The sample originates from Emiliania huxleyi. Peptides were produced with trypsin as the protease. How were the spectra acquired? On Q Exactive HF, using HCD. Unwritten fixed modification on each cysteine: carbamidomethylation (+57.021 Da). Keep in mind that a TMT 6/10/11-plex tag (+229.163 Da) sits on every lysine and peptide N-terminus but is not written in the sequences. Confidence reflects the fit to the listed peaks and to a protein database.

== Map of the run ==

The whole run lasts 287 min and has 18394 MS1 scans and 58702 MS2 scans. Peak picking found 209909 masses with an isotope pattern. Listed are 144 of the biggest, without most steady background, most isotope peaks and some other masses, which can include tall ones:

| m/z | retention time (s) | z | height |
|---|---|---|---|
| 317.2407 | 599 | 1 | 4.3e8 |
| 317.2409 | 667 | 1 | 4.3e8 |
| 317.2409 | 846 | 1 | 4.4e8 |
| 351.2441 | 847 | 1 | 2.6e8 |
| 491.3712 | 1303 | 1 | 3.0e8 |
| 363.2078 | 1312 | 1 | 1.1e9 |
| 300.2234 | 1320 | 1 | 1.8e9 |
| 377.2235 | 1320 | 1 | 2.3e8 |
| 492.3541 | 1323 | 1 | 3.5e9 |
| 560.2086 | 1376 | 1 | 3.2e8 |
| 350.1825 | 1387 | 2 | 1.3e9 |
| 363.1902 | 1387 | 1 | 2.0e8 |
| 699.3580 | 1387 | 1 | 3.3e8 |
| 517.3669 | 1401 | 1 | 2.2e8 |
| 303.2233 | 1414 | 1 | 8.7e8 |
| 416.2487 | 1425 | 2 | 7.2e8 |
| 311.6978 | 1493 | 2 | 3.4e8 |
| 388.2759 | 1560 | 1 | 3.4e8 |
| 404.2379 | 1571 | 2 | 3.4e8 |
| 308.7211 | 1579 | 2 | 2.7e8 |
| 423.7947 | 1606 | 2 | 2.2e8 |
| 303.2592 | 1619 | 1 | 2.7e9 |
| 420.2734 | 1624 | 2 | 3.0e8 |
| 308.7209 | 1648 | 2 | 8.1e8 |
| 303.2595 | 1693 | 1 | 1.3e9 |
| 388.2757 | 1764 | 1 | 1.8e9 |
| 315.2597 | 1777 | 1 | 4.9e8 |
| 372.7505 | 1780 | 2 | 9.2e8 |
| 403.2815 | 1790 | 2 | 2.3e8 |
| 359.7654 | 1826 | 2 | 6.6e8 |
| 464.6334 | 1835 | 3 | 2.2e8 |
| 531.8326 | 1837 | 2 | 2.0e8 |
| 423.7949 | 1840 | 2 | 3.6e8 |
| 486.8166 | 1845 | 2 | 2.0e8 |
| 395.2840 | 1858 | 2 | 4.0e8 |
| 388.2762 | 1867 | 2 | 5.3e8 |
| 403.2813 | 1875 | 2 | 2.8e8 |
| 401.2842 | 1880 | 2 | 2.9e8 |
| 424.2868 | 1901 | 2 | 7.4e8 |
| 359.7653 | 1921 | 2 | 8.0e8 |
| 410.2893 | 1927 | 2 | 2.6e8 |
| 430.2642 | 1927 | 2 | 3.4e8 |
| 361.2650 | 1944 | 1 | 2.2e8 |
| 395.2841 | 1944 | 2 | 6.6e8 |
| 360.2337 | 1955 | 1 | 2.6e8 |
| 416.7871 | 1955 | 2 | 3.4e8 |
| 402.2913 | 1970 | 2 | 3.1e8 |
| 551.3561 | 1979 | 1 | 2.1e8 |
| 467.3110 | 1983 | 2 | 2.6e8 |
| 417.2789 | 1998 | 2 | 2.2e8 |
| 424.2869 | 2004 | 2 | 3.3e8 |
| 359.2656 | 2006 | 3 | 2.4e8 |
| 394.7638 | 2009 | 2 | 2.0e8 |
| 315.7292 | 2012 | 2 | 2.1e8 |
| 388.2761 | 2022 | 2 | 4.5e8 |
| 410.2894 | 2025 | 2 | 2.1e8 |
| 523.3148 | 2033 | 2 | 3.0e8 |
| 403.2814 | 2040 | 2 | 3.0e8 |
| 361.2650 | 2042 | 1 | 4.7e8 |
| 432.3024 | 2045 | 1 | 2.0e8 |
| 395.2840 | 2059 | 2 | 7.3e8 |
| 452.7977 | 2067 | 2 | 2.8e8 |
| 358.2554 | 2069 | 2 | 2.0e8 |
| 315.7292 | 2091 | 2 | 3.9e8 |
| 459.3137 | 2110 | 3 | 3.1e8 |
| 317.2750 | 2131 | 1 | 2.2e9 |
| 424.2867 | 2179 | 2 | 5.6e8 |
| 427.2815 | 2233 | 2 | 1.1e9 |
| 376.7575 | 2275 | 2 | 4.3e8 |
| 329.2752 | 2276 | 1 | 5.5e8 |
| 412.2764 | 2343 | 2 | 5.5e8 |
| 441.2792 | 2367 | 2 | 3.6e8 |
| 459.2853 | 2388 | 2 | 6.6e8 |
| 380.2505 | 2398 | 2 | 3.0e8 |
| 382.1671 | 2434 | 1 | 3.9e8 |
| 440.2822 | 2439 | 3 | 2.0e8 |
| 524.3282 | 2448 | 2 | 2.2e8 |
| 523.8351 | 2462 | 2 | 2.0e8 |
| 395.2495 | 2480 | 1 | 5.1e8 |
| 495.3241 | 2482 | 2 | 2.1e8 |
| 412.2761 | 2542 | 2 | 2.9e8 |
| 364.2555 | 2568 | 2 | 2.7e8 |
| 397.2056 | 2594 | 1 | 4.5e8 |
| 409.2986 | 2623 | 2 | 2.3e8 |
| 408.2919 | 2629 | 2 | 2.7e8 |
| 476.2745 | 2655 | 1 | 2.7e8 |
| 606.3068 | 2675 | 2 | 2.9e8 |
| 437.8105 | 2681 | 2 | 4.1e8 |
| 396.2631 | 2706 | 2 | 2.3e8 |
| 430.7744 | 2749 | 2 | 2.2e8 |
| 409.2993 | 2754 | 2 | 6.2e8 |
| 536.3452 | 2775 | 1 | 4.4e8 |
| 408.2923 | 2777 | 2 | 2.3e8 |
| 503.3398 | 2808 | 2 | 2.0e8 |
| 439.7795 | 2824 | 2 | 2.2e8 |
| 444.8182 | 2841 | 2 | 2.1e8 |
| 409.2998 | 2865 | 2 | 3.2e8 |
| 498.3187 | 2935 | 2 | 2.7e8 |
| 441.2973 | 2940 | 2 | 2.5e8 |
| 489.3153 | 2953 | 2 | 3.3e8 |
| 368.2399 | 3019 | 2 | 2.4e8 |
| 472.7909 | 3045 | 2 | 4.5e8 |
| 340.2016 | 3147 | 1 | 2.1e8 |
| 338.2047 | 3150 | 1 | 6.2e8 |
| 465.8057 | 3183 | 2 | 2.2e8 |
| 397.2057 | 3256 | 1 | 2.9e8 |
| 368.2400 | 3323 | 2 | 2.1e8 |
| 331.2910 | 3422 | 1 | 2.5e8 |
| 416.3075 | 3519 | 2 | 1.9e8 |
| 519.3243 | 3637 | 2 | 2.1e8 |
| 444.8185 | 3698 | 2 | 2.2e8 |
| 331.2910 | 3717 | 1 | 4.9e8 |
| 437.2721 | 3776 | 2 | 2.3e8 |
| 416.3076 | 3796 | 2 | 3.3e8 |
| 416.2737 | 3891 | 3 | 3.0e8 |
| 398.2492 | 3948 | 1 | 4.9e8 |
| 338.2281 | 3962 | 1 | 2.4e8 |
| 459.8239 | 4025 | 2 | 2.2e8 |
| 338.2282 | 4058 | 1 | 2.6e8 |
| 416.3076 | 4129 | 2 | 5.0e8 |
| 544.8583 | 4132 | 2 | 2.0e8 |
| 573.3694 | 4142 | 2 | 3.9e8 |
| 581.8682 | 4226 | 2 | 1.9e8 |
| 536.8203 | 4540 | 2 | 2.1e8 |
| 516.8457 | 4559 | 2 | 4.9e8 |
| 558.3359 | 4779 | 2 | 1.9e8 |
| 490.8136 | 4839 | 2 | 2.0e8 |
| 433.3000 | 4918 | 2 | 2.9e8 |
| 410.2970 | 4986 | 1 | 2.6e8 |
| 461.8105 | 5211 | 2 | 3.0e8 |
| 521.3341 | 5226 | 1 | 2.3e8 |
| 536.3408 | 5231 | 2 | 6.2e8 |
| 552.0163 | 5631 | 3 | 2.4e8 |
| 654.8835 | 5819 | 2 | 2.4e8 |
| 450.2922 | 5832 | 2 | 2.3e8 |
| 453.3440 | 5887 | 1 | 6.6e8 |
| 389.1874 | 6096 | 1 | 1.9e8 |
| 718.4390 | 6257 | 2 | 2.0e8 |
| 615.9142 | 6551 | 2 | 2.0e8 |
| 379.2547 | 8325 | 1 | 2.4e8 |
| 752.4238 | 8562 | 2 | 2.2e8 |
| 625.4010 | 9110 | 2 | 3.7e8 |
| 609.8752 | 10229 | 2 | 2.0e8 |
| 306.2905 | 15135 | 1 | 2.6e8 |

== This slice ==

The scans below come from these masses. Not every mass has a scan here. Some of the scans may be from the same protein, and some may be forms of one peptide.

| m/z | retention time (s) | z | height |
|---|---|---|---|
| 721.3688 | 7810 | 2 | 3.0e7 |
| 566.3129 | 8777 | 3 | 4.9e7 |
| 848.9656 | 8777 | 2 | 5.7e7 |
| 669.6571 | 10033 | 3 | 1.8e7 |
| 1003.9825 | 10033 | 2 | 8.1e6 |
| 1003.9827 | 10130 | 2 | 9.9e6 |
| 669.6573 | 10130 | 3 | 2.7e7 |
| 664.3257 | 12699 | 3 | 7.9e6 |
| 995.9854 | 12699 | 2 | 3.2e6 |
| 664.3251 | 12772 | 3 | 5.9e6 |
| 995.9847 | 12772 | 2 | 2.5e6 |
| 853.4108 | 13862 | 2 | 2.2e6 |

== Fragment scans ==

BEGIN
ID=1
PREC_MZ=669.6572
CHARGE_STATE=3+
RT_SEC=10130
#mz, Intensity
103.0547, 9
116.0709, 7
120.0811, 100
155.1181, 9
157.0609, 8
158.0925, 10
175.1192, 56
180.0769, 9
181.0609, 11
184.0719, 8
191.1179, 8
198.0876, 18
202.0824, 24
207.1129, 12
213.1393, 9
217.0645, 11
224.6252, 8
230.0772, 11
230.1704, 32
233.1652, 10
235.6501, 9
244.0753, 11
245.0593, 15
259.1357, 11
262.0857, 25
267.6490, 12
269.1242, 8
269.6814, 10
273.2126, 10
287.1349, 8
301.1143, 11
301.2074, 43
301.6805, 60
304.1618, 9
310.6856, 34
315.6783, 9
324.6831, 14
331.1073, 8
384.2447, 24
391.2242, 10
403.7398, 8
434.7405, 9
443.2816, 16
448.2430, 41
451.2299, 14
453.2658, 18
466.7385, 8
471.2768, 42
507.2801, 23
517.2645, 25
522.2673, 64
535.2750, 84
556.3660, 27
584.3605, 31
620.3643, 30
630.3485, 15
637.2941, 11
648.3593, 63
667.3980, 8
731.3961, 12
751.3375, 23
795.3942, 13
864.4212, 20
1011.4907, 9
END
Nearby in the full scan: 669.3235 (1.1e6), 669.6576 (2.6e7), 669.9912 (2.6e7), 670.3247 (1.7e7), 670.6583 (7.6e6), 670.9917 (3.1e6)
Ions assigned:
* 120.0811 = imm. F
* 158.0925 = y1-17
* 175.1192 = y1
* 184.0719 = internal NS-18
* 202.0824 = internal NS
* 230.0772 = internal ND
* 230.1704 = intact tag
* 262.0857 = internal M(+15.99)N
* 273.2126 = a1
* 287.1349 = y2-17
* 301.1143 = internal NDA
* 301.2074 = b1
* 304.1618 = y2
* 384.2447 = b2-64
* 448.2430 = b2
* 451.2299 = y3
* 471.2768 = b3-64
* 507.2801 = a3
* 517.2645 = b3-18
* 522.2673 = y4
* 535.2750 = b3
* 584.3605 = b4-64
* 620.3643 = a4
* 630.3485 = b4-18
* 637.2941 = y5
* 648.3593 = b4
* 731.3961 = b5-64
* 751.3375 = y6
* 795.3942 = b5
* 864.4212 = y7
* 1011.4907 = y8
Candidate: AM(+15.99)SIM(+15.99)NSFINDAFER
Confidence: very high

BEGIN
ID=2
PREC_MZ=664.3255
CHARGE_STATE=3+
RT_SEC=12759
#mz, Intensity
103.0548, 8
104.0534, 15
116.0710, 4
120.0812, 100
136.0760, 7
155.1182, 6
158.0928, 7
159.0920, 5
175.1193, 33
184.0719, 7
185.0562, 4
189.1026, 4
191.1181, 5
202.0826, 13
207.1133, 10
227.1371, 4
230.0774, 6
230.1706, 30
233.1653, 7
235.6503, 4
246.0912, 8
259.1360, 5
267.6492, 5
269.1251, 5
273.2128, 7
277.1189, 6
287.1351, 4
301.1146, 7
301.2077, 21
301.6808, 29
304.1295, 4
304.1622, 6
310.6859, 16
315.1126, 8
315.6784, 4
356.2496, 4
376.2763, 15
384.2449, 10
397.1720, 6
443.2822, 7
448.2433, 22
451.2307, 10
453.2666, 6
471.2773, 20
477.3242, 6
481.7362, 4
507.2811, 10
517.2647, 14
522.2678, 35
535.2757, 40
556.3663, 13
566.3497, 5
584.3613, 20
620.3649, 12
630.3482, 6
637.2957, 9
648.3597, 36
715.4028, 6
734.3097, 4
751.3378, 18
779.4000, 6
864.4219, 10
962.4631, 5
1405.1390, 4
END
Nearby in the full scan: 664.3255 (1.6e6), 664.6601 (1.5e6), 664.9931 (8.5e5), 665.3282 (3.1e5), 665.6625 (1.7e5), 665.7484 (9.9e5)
Relative to scan 1, this peptide measures about 16.00 Da lighter. Recurring here: scan 1's b4, y1, y2, y3, y4, y5, y6 and y7. Shifted by that mass: that scan's b5 to 779.4000.
Ions assigned:
* 104.0534 = imm. M
* 120.0812 = imm. F
* 158.0928 = y1-17
* 175.1193 = y1
* 184.0719 = internal NS-18
* 202.0826 = internal NS
* 230.0774 = internal ND
* 230.1706 = intact tag
* 246.0912 = internal MN
* 273.2128 = a1
* 277.1189 = internal FE
* 287.1351 = y2-17
* 301.1146 = internal NDA
* 301.2077 = b1
* 304.1622 = y2
* 384.2449 = b2-64
* 448.2433 = b2
* 451.2307 = y3
* 471.2773 = b3-64
* 507.2811 = a3
* 517.2647 = b3-18
* 522.2678 = y4
* 535.2757 = b3
* 584.3613 = b4-64
* 620.3649 = a4
* 630.3482 = b4-18
* 637.2957 = y5
* 648.3597 = b4
* 715.4028 = b5-64
* 734.3097 = y6-17
* 751.3378 = y6
* 779.4000 = b5
* 864.4219 = y7
* 962.4631 = b7-18
Candidate: AM(+15.99)SIMNSFINDAFER
Confidence: very high

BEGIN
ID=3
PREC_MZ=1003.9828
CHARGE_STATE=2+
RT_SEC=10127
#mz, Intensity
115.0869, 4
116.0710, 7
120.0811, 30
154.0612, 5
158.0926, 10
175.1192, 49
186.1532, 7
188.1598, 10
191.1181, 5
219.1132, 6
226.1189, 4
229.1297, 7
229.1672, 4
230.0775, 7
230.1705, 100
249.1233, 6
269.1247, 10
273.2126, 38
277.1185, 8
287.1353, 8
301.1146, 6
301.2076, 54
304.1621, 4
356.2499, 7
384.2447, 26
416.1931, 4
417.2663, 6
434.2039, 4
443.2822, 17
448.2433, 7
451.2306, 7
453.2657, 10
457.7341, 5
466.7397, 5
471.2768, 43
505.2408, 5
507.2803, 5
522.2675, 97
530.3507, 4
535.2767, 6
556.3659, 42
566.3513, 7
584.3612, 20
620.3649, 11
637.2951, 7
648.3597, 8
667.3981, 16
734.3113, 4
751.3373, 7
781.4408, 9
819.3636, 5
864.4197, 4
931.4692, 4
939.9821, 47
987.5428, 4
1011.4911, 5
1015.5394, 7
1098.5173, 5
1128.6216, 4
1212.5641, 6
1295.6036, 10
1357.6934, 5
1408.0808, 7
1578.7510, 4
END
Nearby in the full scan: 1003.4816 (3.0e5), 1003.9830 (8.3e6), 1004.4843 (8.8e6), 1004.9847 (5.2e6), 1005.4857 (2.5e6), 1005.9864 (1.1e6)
The same neutral mass as scan 1, in a different charge state and at about the same time. Recurring here: that scan's y1, y2, y3, y4, y5, y6, y7 and y8.
Ions assigned:
* 120.0811 = imm. F
* 158.0926 = y1-17
* 175.1192 = y1
* 191.1181 = internal AF-28
* 219.1132 = internal AF
* 230.0775 = internal ND
* 230.1705 = intact tag
* 249.1233 = internal FE-28
* 273.2126 = a1
* 277.1185 = internal FE
* 287.1353 = y2-17
* 301.1146 = internal NDA
* 301.2076 = b1
* 304.1621 = y2
* 384.2447 = b2-64
* 434.2039 = y3-17
* 448.2433 = b2
* 451.2306 = y3
* 471.2768 = b3-64
* 505.2408 = y4-17
* 507.2803 = a3
* 522.2675 = y4
* 535.2767 = b3
* 584.3612 = b4-64
* 620.3649 = a4
* 637.2951 = y5
* 648.3597 = b4
* 734.3113 = y6-17
* 751.3373 = y6
* 864.4197 = y7
* 1011.4911 = y8
* 1098.5173 = y9
* 1212.5641 = y10
* 1295.6036 = y11-64
Candidate: AM(+15.99)SIM(+15.99)NSFINDAFER
Confidence: very high

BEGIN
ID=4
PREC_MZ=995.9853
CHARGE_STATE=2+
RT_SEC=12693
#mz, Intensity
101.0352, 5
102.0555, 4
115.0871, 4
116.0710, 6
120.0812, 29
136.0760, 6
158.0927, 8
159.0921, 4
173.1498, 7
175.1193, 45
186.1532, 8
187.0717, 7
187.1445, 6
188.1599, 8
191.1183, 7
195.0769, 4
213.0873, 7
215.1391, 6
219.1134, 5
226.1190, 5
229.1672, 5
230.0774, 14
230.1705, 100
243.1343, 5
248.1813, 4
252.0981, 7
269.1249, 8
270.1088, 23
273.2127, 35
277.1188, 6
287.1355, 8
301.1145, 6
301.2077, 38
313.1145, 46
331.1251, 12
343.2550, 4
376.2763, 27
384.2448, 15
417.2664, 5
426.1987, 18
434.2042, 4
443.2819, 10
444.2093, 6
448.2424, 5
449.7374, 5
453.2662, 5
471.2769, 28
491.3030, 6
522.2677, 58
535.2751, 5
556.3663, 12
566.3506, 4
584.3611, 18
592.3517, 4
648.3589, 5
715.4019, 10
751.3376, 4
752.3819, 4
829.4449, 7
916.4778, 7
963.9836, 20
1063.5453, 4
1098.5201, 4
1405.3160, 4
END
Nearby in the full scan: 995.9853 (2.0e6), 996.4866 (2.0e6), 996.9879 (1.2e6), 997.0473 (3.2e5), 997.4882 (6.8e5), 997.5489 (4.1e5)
Same neutral mass as scan 2, at another charge. Shared peaks include that scan's b1, b2, b3, b4, y1, y4 and y6.
Ions assigned:
* 102.0555 = imm. E
* 120.0812 = imm. F
* 158.0927 = y1-17
* 175.1193 = y1
* 230.1705 = intact tag
* 273.2127 = a1
* 287.1355 = y2-17
* 301.1145 = internal NDA
* 301.2077 = b1
* 384.2448 = b2-64
* 434.2042 = y3-17
* 448.2424 = b2
* 471.2769 = b3-64
* 522.2677 = y4
* 535.2751 = b3
* 584.3611 = b4-64
* 648.3589 = b4
* 715.4019 = b5-64
* 751.3376 = y6
* 829.4449 = b6-64
* 916.4778 = b7-64
* 963.9836 = precursor-64^2
* 1063.5453 = b8-64
* 1098.5201 = y9
Candidate: AM(+15.99)SIMNSFINDAFER
Confidence: very high

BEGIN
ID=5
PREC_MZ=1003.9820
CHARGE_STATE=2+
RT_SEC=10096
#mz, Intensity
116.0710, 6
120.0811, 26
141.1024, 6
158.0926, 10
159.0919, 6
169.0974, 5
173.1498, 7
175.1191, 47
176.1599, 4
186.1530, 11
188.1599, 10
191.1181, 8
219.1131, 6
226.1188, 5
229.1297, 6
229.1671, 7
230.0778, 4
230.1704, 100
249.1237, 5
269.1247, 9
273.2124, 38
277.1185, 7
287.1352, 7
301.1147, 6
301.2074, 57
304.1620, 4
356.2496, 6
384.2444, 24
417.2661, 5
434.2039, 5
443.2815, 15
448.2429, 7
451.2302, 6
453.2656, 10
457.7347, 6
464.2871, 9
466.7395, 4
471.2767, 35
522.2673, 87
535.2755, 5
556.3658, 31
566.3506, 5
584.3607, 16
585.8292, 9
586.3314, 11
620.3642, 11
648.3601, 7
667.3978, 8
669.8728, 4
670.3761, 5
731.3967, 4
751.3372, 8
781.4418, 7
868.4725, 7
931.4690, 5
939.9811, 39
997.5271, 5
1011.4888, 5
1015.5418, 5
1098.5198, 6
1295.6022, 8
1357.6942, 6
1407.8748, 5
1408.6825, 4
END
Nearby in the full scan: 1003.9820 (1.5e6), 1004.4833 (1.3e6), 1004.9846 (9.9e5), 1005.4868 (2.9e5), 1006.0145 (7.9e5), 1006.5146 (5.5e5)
The same neutral mass as scan 1, at another charge. Shared peaks include that scan's b3, b4, y1, y2, y3, y4, y6 and y8.
Ions assigned:
* 120.0811 = imm. F
* 158.0926 = y1-17
* 175.1191 = y1
* 230.1704 = intact tag
* 273.2124 = a1
* 287.1352 = y2-17
* 301.1147 = internal NDA
* 301.2074 = b1
* 304.1620 = y2
* 384.2444 = b2-64
* 434.2039 = y3-17
* 448.2429 = b2
* 451.2302 = y3
* 471.2767 = b3-64
* 522.2673 = y4
* 535.2755 = b3
* 584.3607 = b4-64
* 620.3642 = a4
* 648.3601 = b4
* 731.3967 = b5-64
* 751.3372 = y6
* 1011.4888 = y8
* 1098.5198 = y9
* 1295.6022 = y11-64
* 1408.6825 = y12-64
Candidate: AM(+15.99)SIM(+15.99)NSFINDAFER
Confidence: very high

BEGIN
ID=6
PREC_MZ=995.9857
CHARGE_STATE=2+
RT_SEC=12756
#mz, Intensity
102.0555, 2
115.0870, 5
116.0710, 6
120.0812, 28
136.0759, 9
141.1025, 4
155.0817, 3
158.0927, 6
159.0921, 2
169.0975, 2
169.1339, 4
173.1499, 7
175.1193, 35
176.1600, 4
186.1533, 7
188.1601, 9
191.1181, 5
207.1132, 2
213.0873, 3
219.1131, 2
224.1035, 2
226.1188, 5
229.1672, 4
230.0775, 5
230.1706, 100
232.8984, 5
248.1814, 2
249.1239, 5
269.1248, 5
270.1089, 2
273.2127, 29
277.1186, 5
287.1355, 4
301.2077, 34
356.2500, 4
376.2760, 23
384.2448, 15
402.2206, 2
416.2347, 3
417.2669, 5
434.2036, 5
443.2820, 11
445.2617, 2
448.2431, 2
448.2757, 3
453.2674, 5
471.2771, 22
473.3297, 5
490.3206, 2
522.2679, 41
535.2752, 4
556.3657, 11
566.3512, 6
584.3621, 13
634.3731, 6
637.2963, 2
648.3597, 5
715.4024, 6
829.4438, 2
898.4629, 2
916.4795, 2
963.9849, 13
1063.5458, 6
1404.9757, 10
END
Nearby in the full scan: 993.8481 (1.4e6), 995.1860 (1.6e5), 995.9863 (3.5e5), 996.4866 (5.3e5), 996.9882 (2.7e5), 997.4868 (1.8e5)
Same precursor as scan 4. The peaks in common include that scan's b1, b2, b3, b4, y1 and y4.
Ions assigned:
* 102.0555 = imm. E
* 120.0812 = imm. F
* 158.0927 = y1-17
* 175.1193 = y1
* 230.1706 = intact tag
* 273.2127 = a1
* 287.1355 = y2-17
* 301.2077 = b1
* 384.2448 = b2-64
* 434.2036 = y3-17
* 448.2431 = b2
* 471.2771 = b3-64
* 522.2679 = y4
* 535.2752 = b3
* 584.3621 = b4-64
* 637.2963 = y5
* 648.3597 = b4
* 715.4024 = b5-64
* 829.4438 = b6-64
* 916.4795 = b7-64
* 963.9849 = precursor-64^2
* 1063.5458 = b8-64
Candidate: AM(+15.99)SIMNSFINDAFER
Confidence: very high

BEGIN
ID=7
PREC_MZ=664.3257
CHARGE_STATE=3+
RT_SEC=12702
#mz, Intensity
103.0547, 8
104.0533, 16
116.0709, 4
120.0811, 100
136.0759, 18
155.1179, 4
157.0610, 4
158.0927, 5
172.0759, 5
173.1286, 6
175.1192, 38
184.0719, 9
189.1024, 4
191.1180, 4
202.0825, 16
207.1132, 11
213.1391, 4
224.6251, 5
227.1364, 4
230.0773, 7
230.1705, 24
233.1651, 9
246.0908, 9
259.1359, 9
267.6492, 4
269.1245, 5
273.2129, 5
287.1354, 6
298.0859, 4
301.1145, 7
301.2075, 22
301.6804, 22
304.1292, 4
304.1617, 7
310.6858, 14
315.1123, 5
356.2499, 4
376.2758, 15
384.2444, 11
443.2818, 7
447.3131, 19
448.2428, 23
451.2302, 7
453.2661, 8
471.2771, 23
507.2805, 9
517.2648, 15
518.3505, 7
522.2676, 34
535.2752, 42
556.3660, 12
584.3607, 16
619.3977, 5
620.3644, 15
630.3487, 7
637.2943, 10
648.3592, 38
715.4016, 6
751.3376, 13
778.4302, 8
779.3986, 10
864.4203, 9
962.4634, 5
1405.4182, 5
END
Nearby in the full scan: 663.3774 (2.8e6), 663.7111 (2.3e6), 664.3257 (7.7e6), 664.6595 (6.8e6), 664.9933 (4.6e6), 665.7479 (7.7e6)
Same precursor as scan 2. Recurring here: scan 2's b5, y1, y2, y3, y4, y5, y6 and y7.
Ions assigned:
* 104.0533 = imm. M
* 120.0811 = imm. F
* 158.0927 = y1-17
* 175.1192 = y1
* 184.0719 = internal NS-18
* 202.0825 = internal NS
* 230.0773 = internal ND
* 230.1705 = intact tag
* 246.0908 = internal MN
* 273.2129 = a1
* 287.1354 = y2-17
* 301.1145 = internal NDA
* 301.2075 = b1
* 304.1617 = y2
* 384.2444 = b2-64
* 448.2428 = b2
* 451.2302 = y3
* 471.2771 = b3-64
* 507.2805 = a3
* 517.2648 = b3-18
* 522.2676 = y4
* 535.2752 = b3
* 584.3607 = b4-64
* 620.3644 = a4
* 630.3487 = b4-18
* 637.2943 = y5
* 648.3592 = b4
* 715.4016 = b5-64
* 751.3376 = y6
* 779.3986 = b5
* 864.4203 = y7
* 962.4634 = b7-18
Candidate: AM(+15.99)SIMNSFINDAFER
Confidence: very high

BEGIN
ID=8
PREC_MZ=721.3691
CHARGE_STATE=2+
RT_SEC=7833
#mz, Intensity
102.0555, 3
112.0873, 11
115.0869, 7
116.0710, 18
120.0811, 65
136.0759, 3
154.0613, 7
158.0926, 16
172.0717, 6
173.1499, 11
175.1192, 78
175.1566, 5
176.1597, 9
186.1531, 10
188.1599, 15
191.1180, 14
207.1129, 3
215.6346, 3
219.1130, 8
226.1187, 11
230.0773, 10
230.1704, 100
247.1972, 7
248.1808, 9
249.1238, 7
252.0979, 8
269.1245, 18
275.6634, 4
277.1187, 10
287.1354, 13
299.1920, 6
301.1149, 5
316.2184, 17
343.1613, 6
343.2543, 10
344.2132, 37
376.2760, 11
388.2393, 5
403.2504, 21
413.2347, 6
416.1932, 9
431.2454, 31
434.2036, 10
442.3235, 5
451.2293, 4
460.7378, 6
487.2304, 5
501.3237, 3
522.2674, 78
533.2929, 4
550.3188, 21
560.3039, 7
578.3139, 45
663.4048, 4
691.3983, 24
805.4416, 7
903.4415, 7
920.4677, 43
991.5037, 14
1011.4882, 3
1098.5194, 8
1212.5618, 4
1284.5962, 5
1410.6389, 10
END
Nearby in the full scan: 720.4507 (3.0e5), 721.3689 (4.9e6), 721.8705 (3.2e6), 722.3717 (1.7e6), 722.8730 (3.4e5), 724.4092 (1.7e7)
Relative to scan 2, this peptide measures about 549.23 Da lighter. The peaks in common include that scan's y1, y3 and y4.
Ions assigned:
* 102.0555 = imm. E
* 112.0873 = imm. R-17
* 120.0811 = imm. F
* 158.0926 = y1-17
* 175.1192 = y1
* 191.1180 = internal AF-28
* 219.1130 = internal AF
* 230.0773 = internal ND
* 230.1704 = intact tag
* 249.1238 = internal FE-28
* 277.1187 = internal FE
* 287.1354 = y2-17
* 301.1149 = internal NDA
* 316.2184 = a1
* 343.1613 = internal IND
* 344.2132 = b1
* 403.2504 = a2
* 413.2347 = b2-18
* 431.2454 = b2
* 434.2036 = y3-17
* 451.2293 = y3
* 522.2674 = y4
* 550.3188 = a3
* 560.3039 = b3-18
* 578.3139 = b3
* 663.4048 = a4
* 691.3983 = b4
* 805.4416 = b5
* 903.4415 = b6-17
* 920.4677 = b6
* 991.5037 = b7
* 1011.4882 = y8
* 1098.5194 = y9
Candidate: NSFINDAFER
Confidence: very high

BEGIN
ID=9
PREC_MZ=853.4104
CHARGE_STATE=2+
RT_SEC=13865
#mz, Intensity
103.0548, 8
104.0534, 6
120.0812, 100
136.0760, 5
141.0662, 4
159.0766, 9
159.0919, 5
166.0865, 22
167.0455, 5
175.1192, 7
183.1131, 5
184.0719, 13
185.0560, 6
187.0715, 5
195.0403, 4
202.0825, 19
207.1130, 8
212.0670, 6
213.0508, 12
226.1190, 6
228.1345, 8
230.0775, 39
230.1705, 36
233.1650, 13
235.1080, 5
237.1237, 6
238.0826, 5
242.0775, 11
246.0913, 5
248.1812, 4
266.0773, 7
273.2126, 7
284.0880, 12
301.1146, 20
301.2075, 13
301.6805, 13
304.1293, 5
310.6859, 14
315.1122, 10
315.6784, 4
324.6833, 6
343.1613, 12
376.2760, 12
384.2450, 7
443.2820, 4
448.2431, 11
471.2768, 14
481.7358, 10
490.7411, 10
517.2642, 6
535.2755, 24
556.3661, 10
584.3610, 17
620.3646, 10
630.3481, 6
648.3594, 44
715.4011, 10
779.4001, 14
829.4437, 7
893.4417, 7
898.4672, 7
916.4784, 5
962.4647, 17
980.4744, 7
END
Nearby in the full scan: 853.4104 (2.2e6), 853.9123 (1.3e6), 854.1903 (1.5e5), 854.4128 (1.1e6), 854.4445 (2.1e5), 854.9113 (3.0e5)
Compared with scan 2, this peptide measures about 285.15 Da lighter. Shared peaks include scan 2's b1, b2, b3, b4 and b5. Shifted by that mass: scan 2's y3 to 166.0865 (y1 here), y4 to 237.1237 (y2 here).
Ions assigned:
* 104.0534 = imm. M
* 120.0812 = imm. F
* 166.0865 = y1
* 230.1705 = intact tag
* 237.1237 = y2
* 273.2126 = a1
* 301.1146 = internal NDA
* 301.2075 = b1
* 343.1613 = internal IND
* 384.2450 = b2-64
* 448.2431 = b2
* 471.2768 = b3-64
* 517.2642 = b3-18
* 535.2755 = b3
* 584.3610 = b4-64
* 620.3646 = a4
* 630.3481 = b4-18
* 648.3594 = b4
* 715.4011 = b5-64
* 779.4001 = b5
* 829.4437 = b6-64
* 893.4417 = b6
* 916.4784 = b7-64
* 962.4647 = b7-18
* 980.4744 = b7
Candidate: AM(+15.99)SIMNSFINDAF
Confidence: very high

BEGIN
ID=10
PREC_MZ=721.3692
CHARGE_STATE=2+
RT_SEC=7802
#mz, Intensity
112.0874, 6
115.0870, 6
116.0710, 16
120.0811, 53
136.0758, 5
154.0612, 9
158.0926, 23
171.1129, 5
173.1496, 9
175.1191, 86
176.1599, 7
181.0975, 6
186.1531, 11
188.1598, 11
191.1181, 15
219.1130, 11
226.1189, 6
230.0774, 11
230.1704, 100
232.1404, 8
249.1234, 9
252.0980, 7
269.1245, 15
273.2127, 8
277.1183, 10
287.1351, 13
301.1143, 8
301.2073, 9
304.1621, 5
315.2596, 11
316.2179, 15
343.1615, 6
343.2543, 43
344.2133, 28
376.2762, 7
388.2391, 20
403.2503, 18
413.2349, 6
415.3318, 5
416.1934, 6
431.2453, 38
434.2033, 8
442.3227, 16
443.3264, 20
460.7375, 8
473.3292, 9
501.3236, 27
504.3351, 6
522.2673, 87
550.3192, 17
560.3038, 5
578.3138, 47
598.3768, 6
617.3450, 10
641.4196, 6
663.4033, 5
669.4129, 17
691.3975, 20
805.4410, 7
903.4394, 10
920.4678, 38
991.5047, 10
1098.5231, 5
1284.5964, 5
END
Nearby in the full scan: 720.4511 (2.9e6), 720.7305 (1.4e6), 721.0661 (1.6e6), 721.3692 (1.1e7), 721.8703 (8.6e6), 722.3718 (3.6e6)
Same precursor as scan 8. Recurring here: scan 8's b3, b4, b5, b6, b7, y1, y4 and y9.
Ions assigned:
* 112.0874 = imm. R-17
* 120.0811 = imm. F
* 158.0926 = y1-17
* 175.1191 = y1
* 191.1181 = internal AF-28
* 219.1130 = internal AF
* 230.0774 = internal ND
* 230.1704 = intact tag
* 249.1234 = internal FE-28
* 277.1183 = internal FE
* 287.1351 = y2-17
* 301.1143 = internal NDA
* 304.1621 = y2
* 316.2179 = a1
* 343.1615 = internal IND
* 344.2133 = b1
* 403.2503 = a2
* 413.2349 = b2-18
* 431.2453 = b2
* 434.2033 = y3-17
* 522.2673 = y4
* 550.3192 = a3
* 560.3038 = b3-18
* 578.3138 = b3
* 663.4033 = a4
* 691.3975 = b4
* 805.4410 = b5
* 903.4394 = b6-17
* 920.4678 = b6
* 991.5047 = b7
* 1098.5231 = y9
Candidate: NSFINDAFER
Confidence: very high

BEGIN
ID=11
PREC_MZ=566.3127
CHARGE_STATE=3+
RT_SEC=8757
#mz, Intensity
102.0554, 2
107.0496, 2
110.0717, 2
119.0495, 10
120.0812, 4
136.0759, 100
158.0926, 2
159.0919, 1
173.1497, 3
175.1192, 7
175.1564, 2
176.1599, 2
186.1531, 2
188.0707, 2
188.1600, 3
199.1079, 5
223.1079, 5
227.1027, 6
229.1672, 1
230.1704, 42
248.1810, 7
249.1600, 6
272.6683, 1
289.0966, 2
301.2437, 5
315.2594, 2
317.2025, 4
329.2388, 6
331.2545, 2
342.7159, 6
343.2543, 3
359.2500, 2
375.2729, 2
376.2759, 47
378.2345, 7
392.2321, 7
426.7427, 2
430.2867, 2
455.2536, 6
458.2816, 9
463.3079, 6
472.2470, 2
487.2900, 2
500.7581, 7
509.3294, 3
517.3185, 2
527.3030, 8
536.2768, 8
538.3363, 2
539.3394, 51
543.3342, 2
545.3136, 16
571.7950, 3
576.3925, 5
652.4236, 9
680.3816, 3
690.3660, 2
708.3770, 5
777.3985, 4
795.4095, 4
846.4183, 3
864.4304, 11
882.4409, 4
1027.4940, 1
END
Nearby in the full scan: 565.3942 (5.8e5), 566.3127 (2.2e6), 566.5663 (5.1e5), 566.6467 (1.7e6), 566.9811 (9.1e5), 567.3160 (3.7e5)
Ions assigned:
* 102.0554 = imm. E
* 136.0759 = imm. Y
* 230.1704 = intact tag
* 301.2437 = a1
* 329.2388 = b1
* 359.2500 = y1-17
* 376.2759 = y1
* 430.2867 = a2
* 458.2816 = b2
* 517.3185 = a3
* 527.3030 = b3-18
* 539.3394 = y2
* 545.3136 = b3
* 652.4236 = y3
* 680.3816 = a4
* 690.3660 = b4-18
* 708.3770 = b4
* 777.3985 = b5-18
* 795.4095 = b5
* 864.4304 = b6-18
* 882.4409 = b6
* 1027.4940 = b7-18
Candidate: VESYSSYIYK
Confidence: very high

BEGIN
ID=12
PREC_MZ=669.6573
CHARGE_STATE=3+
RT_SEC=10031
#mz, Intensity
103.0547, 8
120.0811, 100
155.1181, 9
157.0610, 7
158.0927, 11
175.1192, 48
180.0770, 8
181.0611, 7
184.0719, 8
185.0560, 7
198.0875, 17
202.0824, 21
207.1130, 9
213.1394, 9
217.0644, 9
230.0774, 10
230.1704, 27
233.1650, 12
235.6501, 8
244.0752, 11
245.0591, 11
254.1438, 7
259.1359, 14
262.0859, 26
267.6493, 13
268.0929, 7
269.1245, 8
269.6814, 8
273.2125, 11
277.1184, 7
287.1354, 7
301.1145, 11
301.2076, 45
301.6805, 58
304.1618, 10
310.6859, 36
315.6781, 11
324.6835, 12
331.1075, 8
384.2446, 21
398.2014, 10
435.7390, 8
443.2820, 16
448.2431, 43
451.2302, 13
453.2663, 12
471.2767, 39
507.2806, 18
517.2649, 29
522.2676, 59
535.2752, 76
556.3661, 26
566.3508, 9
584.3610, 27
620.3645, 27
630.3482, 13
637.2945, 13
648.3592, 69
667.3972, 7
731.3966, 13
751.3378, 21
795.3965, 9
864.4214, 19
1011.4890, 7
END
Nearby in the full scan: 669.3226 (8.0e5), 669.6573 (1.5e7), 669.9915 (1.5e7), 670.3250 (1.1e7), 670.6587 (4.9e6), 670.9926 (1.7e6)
The same precursor as scan 1, but 2 min earlier. The peaks in common include scan 1's y1, y2, y3, y4, y5, y6, y7 and y8.
Ions assigned:
* 120.0811 = imm. F
* 158.0927 = y1-17
* 175.1192 = y1
* 184.0719 = internal NS-18
* 202.0824 = internal NS
* 230.0774 = internal ND
* 230.1704 = intact tag
* 262.0859 = internal M(+15.99)N
* 273.2125 = a1
* 277.1184 = internal FE
* 287.1354 = y2-17
* 301.1145 = internal NDA
* 301.2076 = b1
* 304.1618 = y2
* 384.2446 = b2-64
* 448.2431 = b2
* 451.2302 = y3
* 471.2767 = b3-64
* 507.2806 = a3
* 517.2649 = b3-18
* 522.2676 = y4
* 535.2752 = b3
* 584.3610 = b4-64
* 620.3645 = a4
* 630.3482 = b4-18
* 637.2945 = y5
* 648.3592 = b4
* 731.3966 = b5-64
* 751.3378 = y6
* 795.3965 = b5
* 864.4214 = y7
* 1011.4890 = y8
Candidate: AM(+15.99)SIM(+15.99)NSFINDAFER
Confidence: very high

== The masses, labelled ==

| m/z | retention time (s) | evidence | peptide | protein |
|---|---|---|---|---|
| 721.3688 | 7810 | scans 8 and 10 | NSFINDAFER | Histone H2B (R1ECB0) |
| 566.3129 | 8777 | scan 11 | VESYSSYIYK | Histone H2B (R1ECB0) |
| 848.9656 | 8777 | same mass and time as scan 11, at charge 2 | VESYSSYIYK | Histone H2B (R1ECB0) |
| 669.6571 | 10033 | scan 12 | AM(+15.99)SIM(+15.99)NSFINDAFER | Histone H2B (R1ECB0) |
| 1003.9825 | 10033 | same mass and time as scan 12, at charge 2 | AM(+15.99)SIM(+15.99)NSFINDAFER | Histone H2B (R1ECB0) |
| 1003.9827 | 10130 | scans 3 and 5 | AM(+15.99)SIM(+15.99)NSFINDAFER | Histone H2B (R1ECB0) |
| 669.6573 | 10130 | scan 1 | AM(+15.99)SIM(+15.99)NSFINDAFER | Histone H2B (R1ECB0) |
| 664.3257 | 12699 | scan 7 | AM(+15.99)SIMNSFINDAFER | Histone H2B (R1ECB0) |
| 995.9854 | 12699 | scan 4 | AM(+15.99)SIMNSFINDAFER | Histone H2B (R1ECB0) |
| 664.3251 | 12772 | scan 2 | AM(+15.99)SIMNSFINDAFER | Histone H2B (R1ECB0) |
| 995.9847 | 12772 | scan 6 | AM(+15.99)SIMNSFINDAFER | Histone H2B (R1ECB0) |
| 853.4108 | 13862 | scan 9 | AM(+15.99)SIMNSFINDAF | Histone H2B (R1ECB0) |

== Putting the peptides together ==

- Scans 1, 2, 3, 4, 5, 6, 7, 8, 9, 10, 11 and 12: 4 peptides of Histone H2B (EMIHUDRAFT_114964, R1ECB0). These scans cover residues 29-38 and 53-67 of its 120 residues.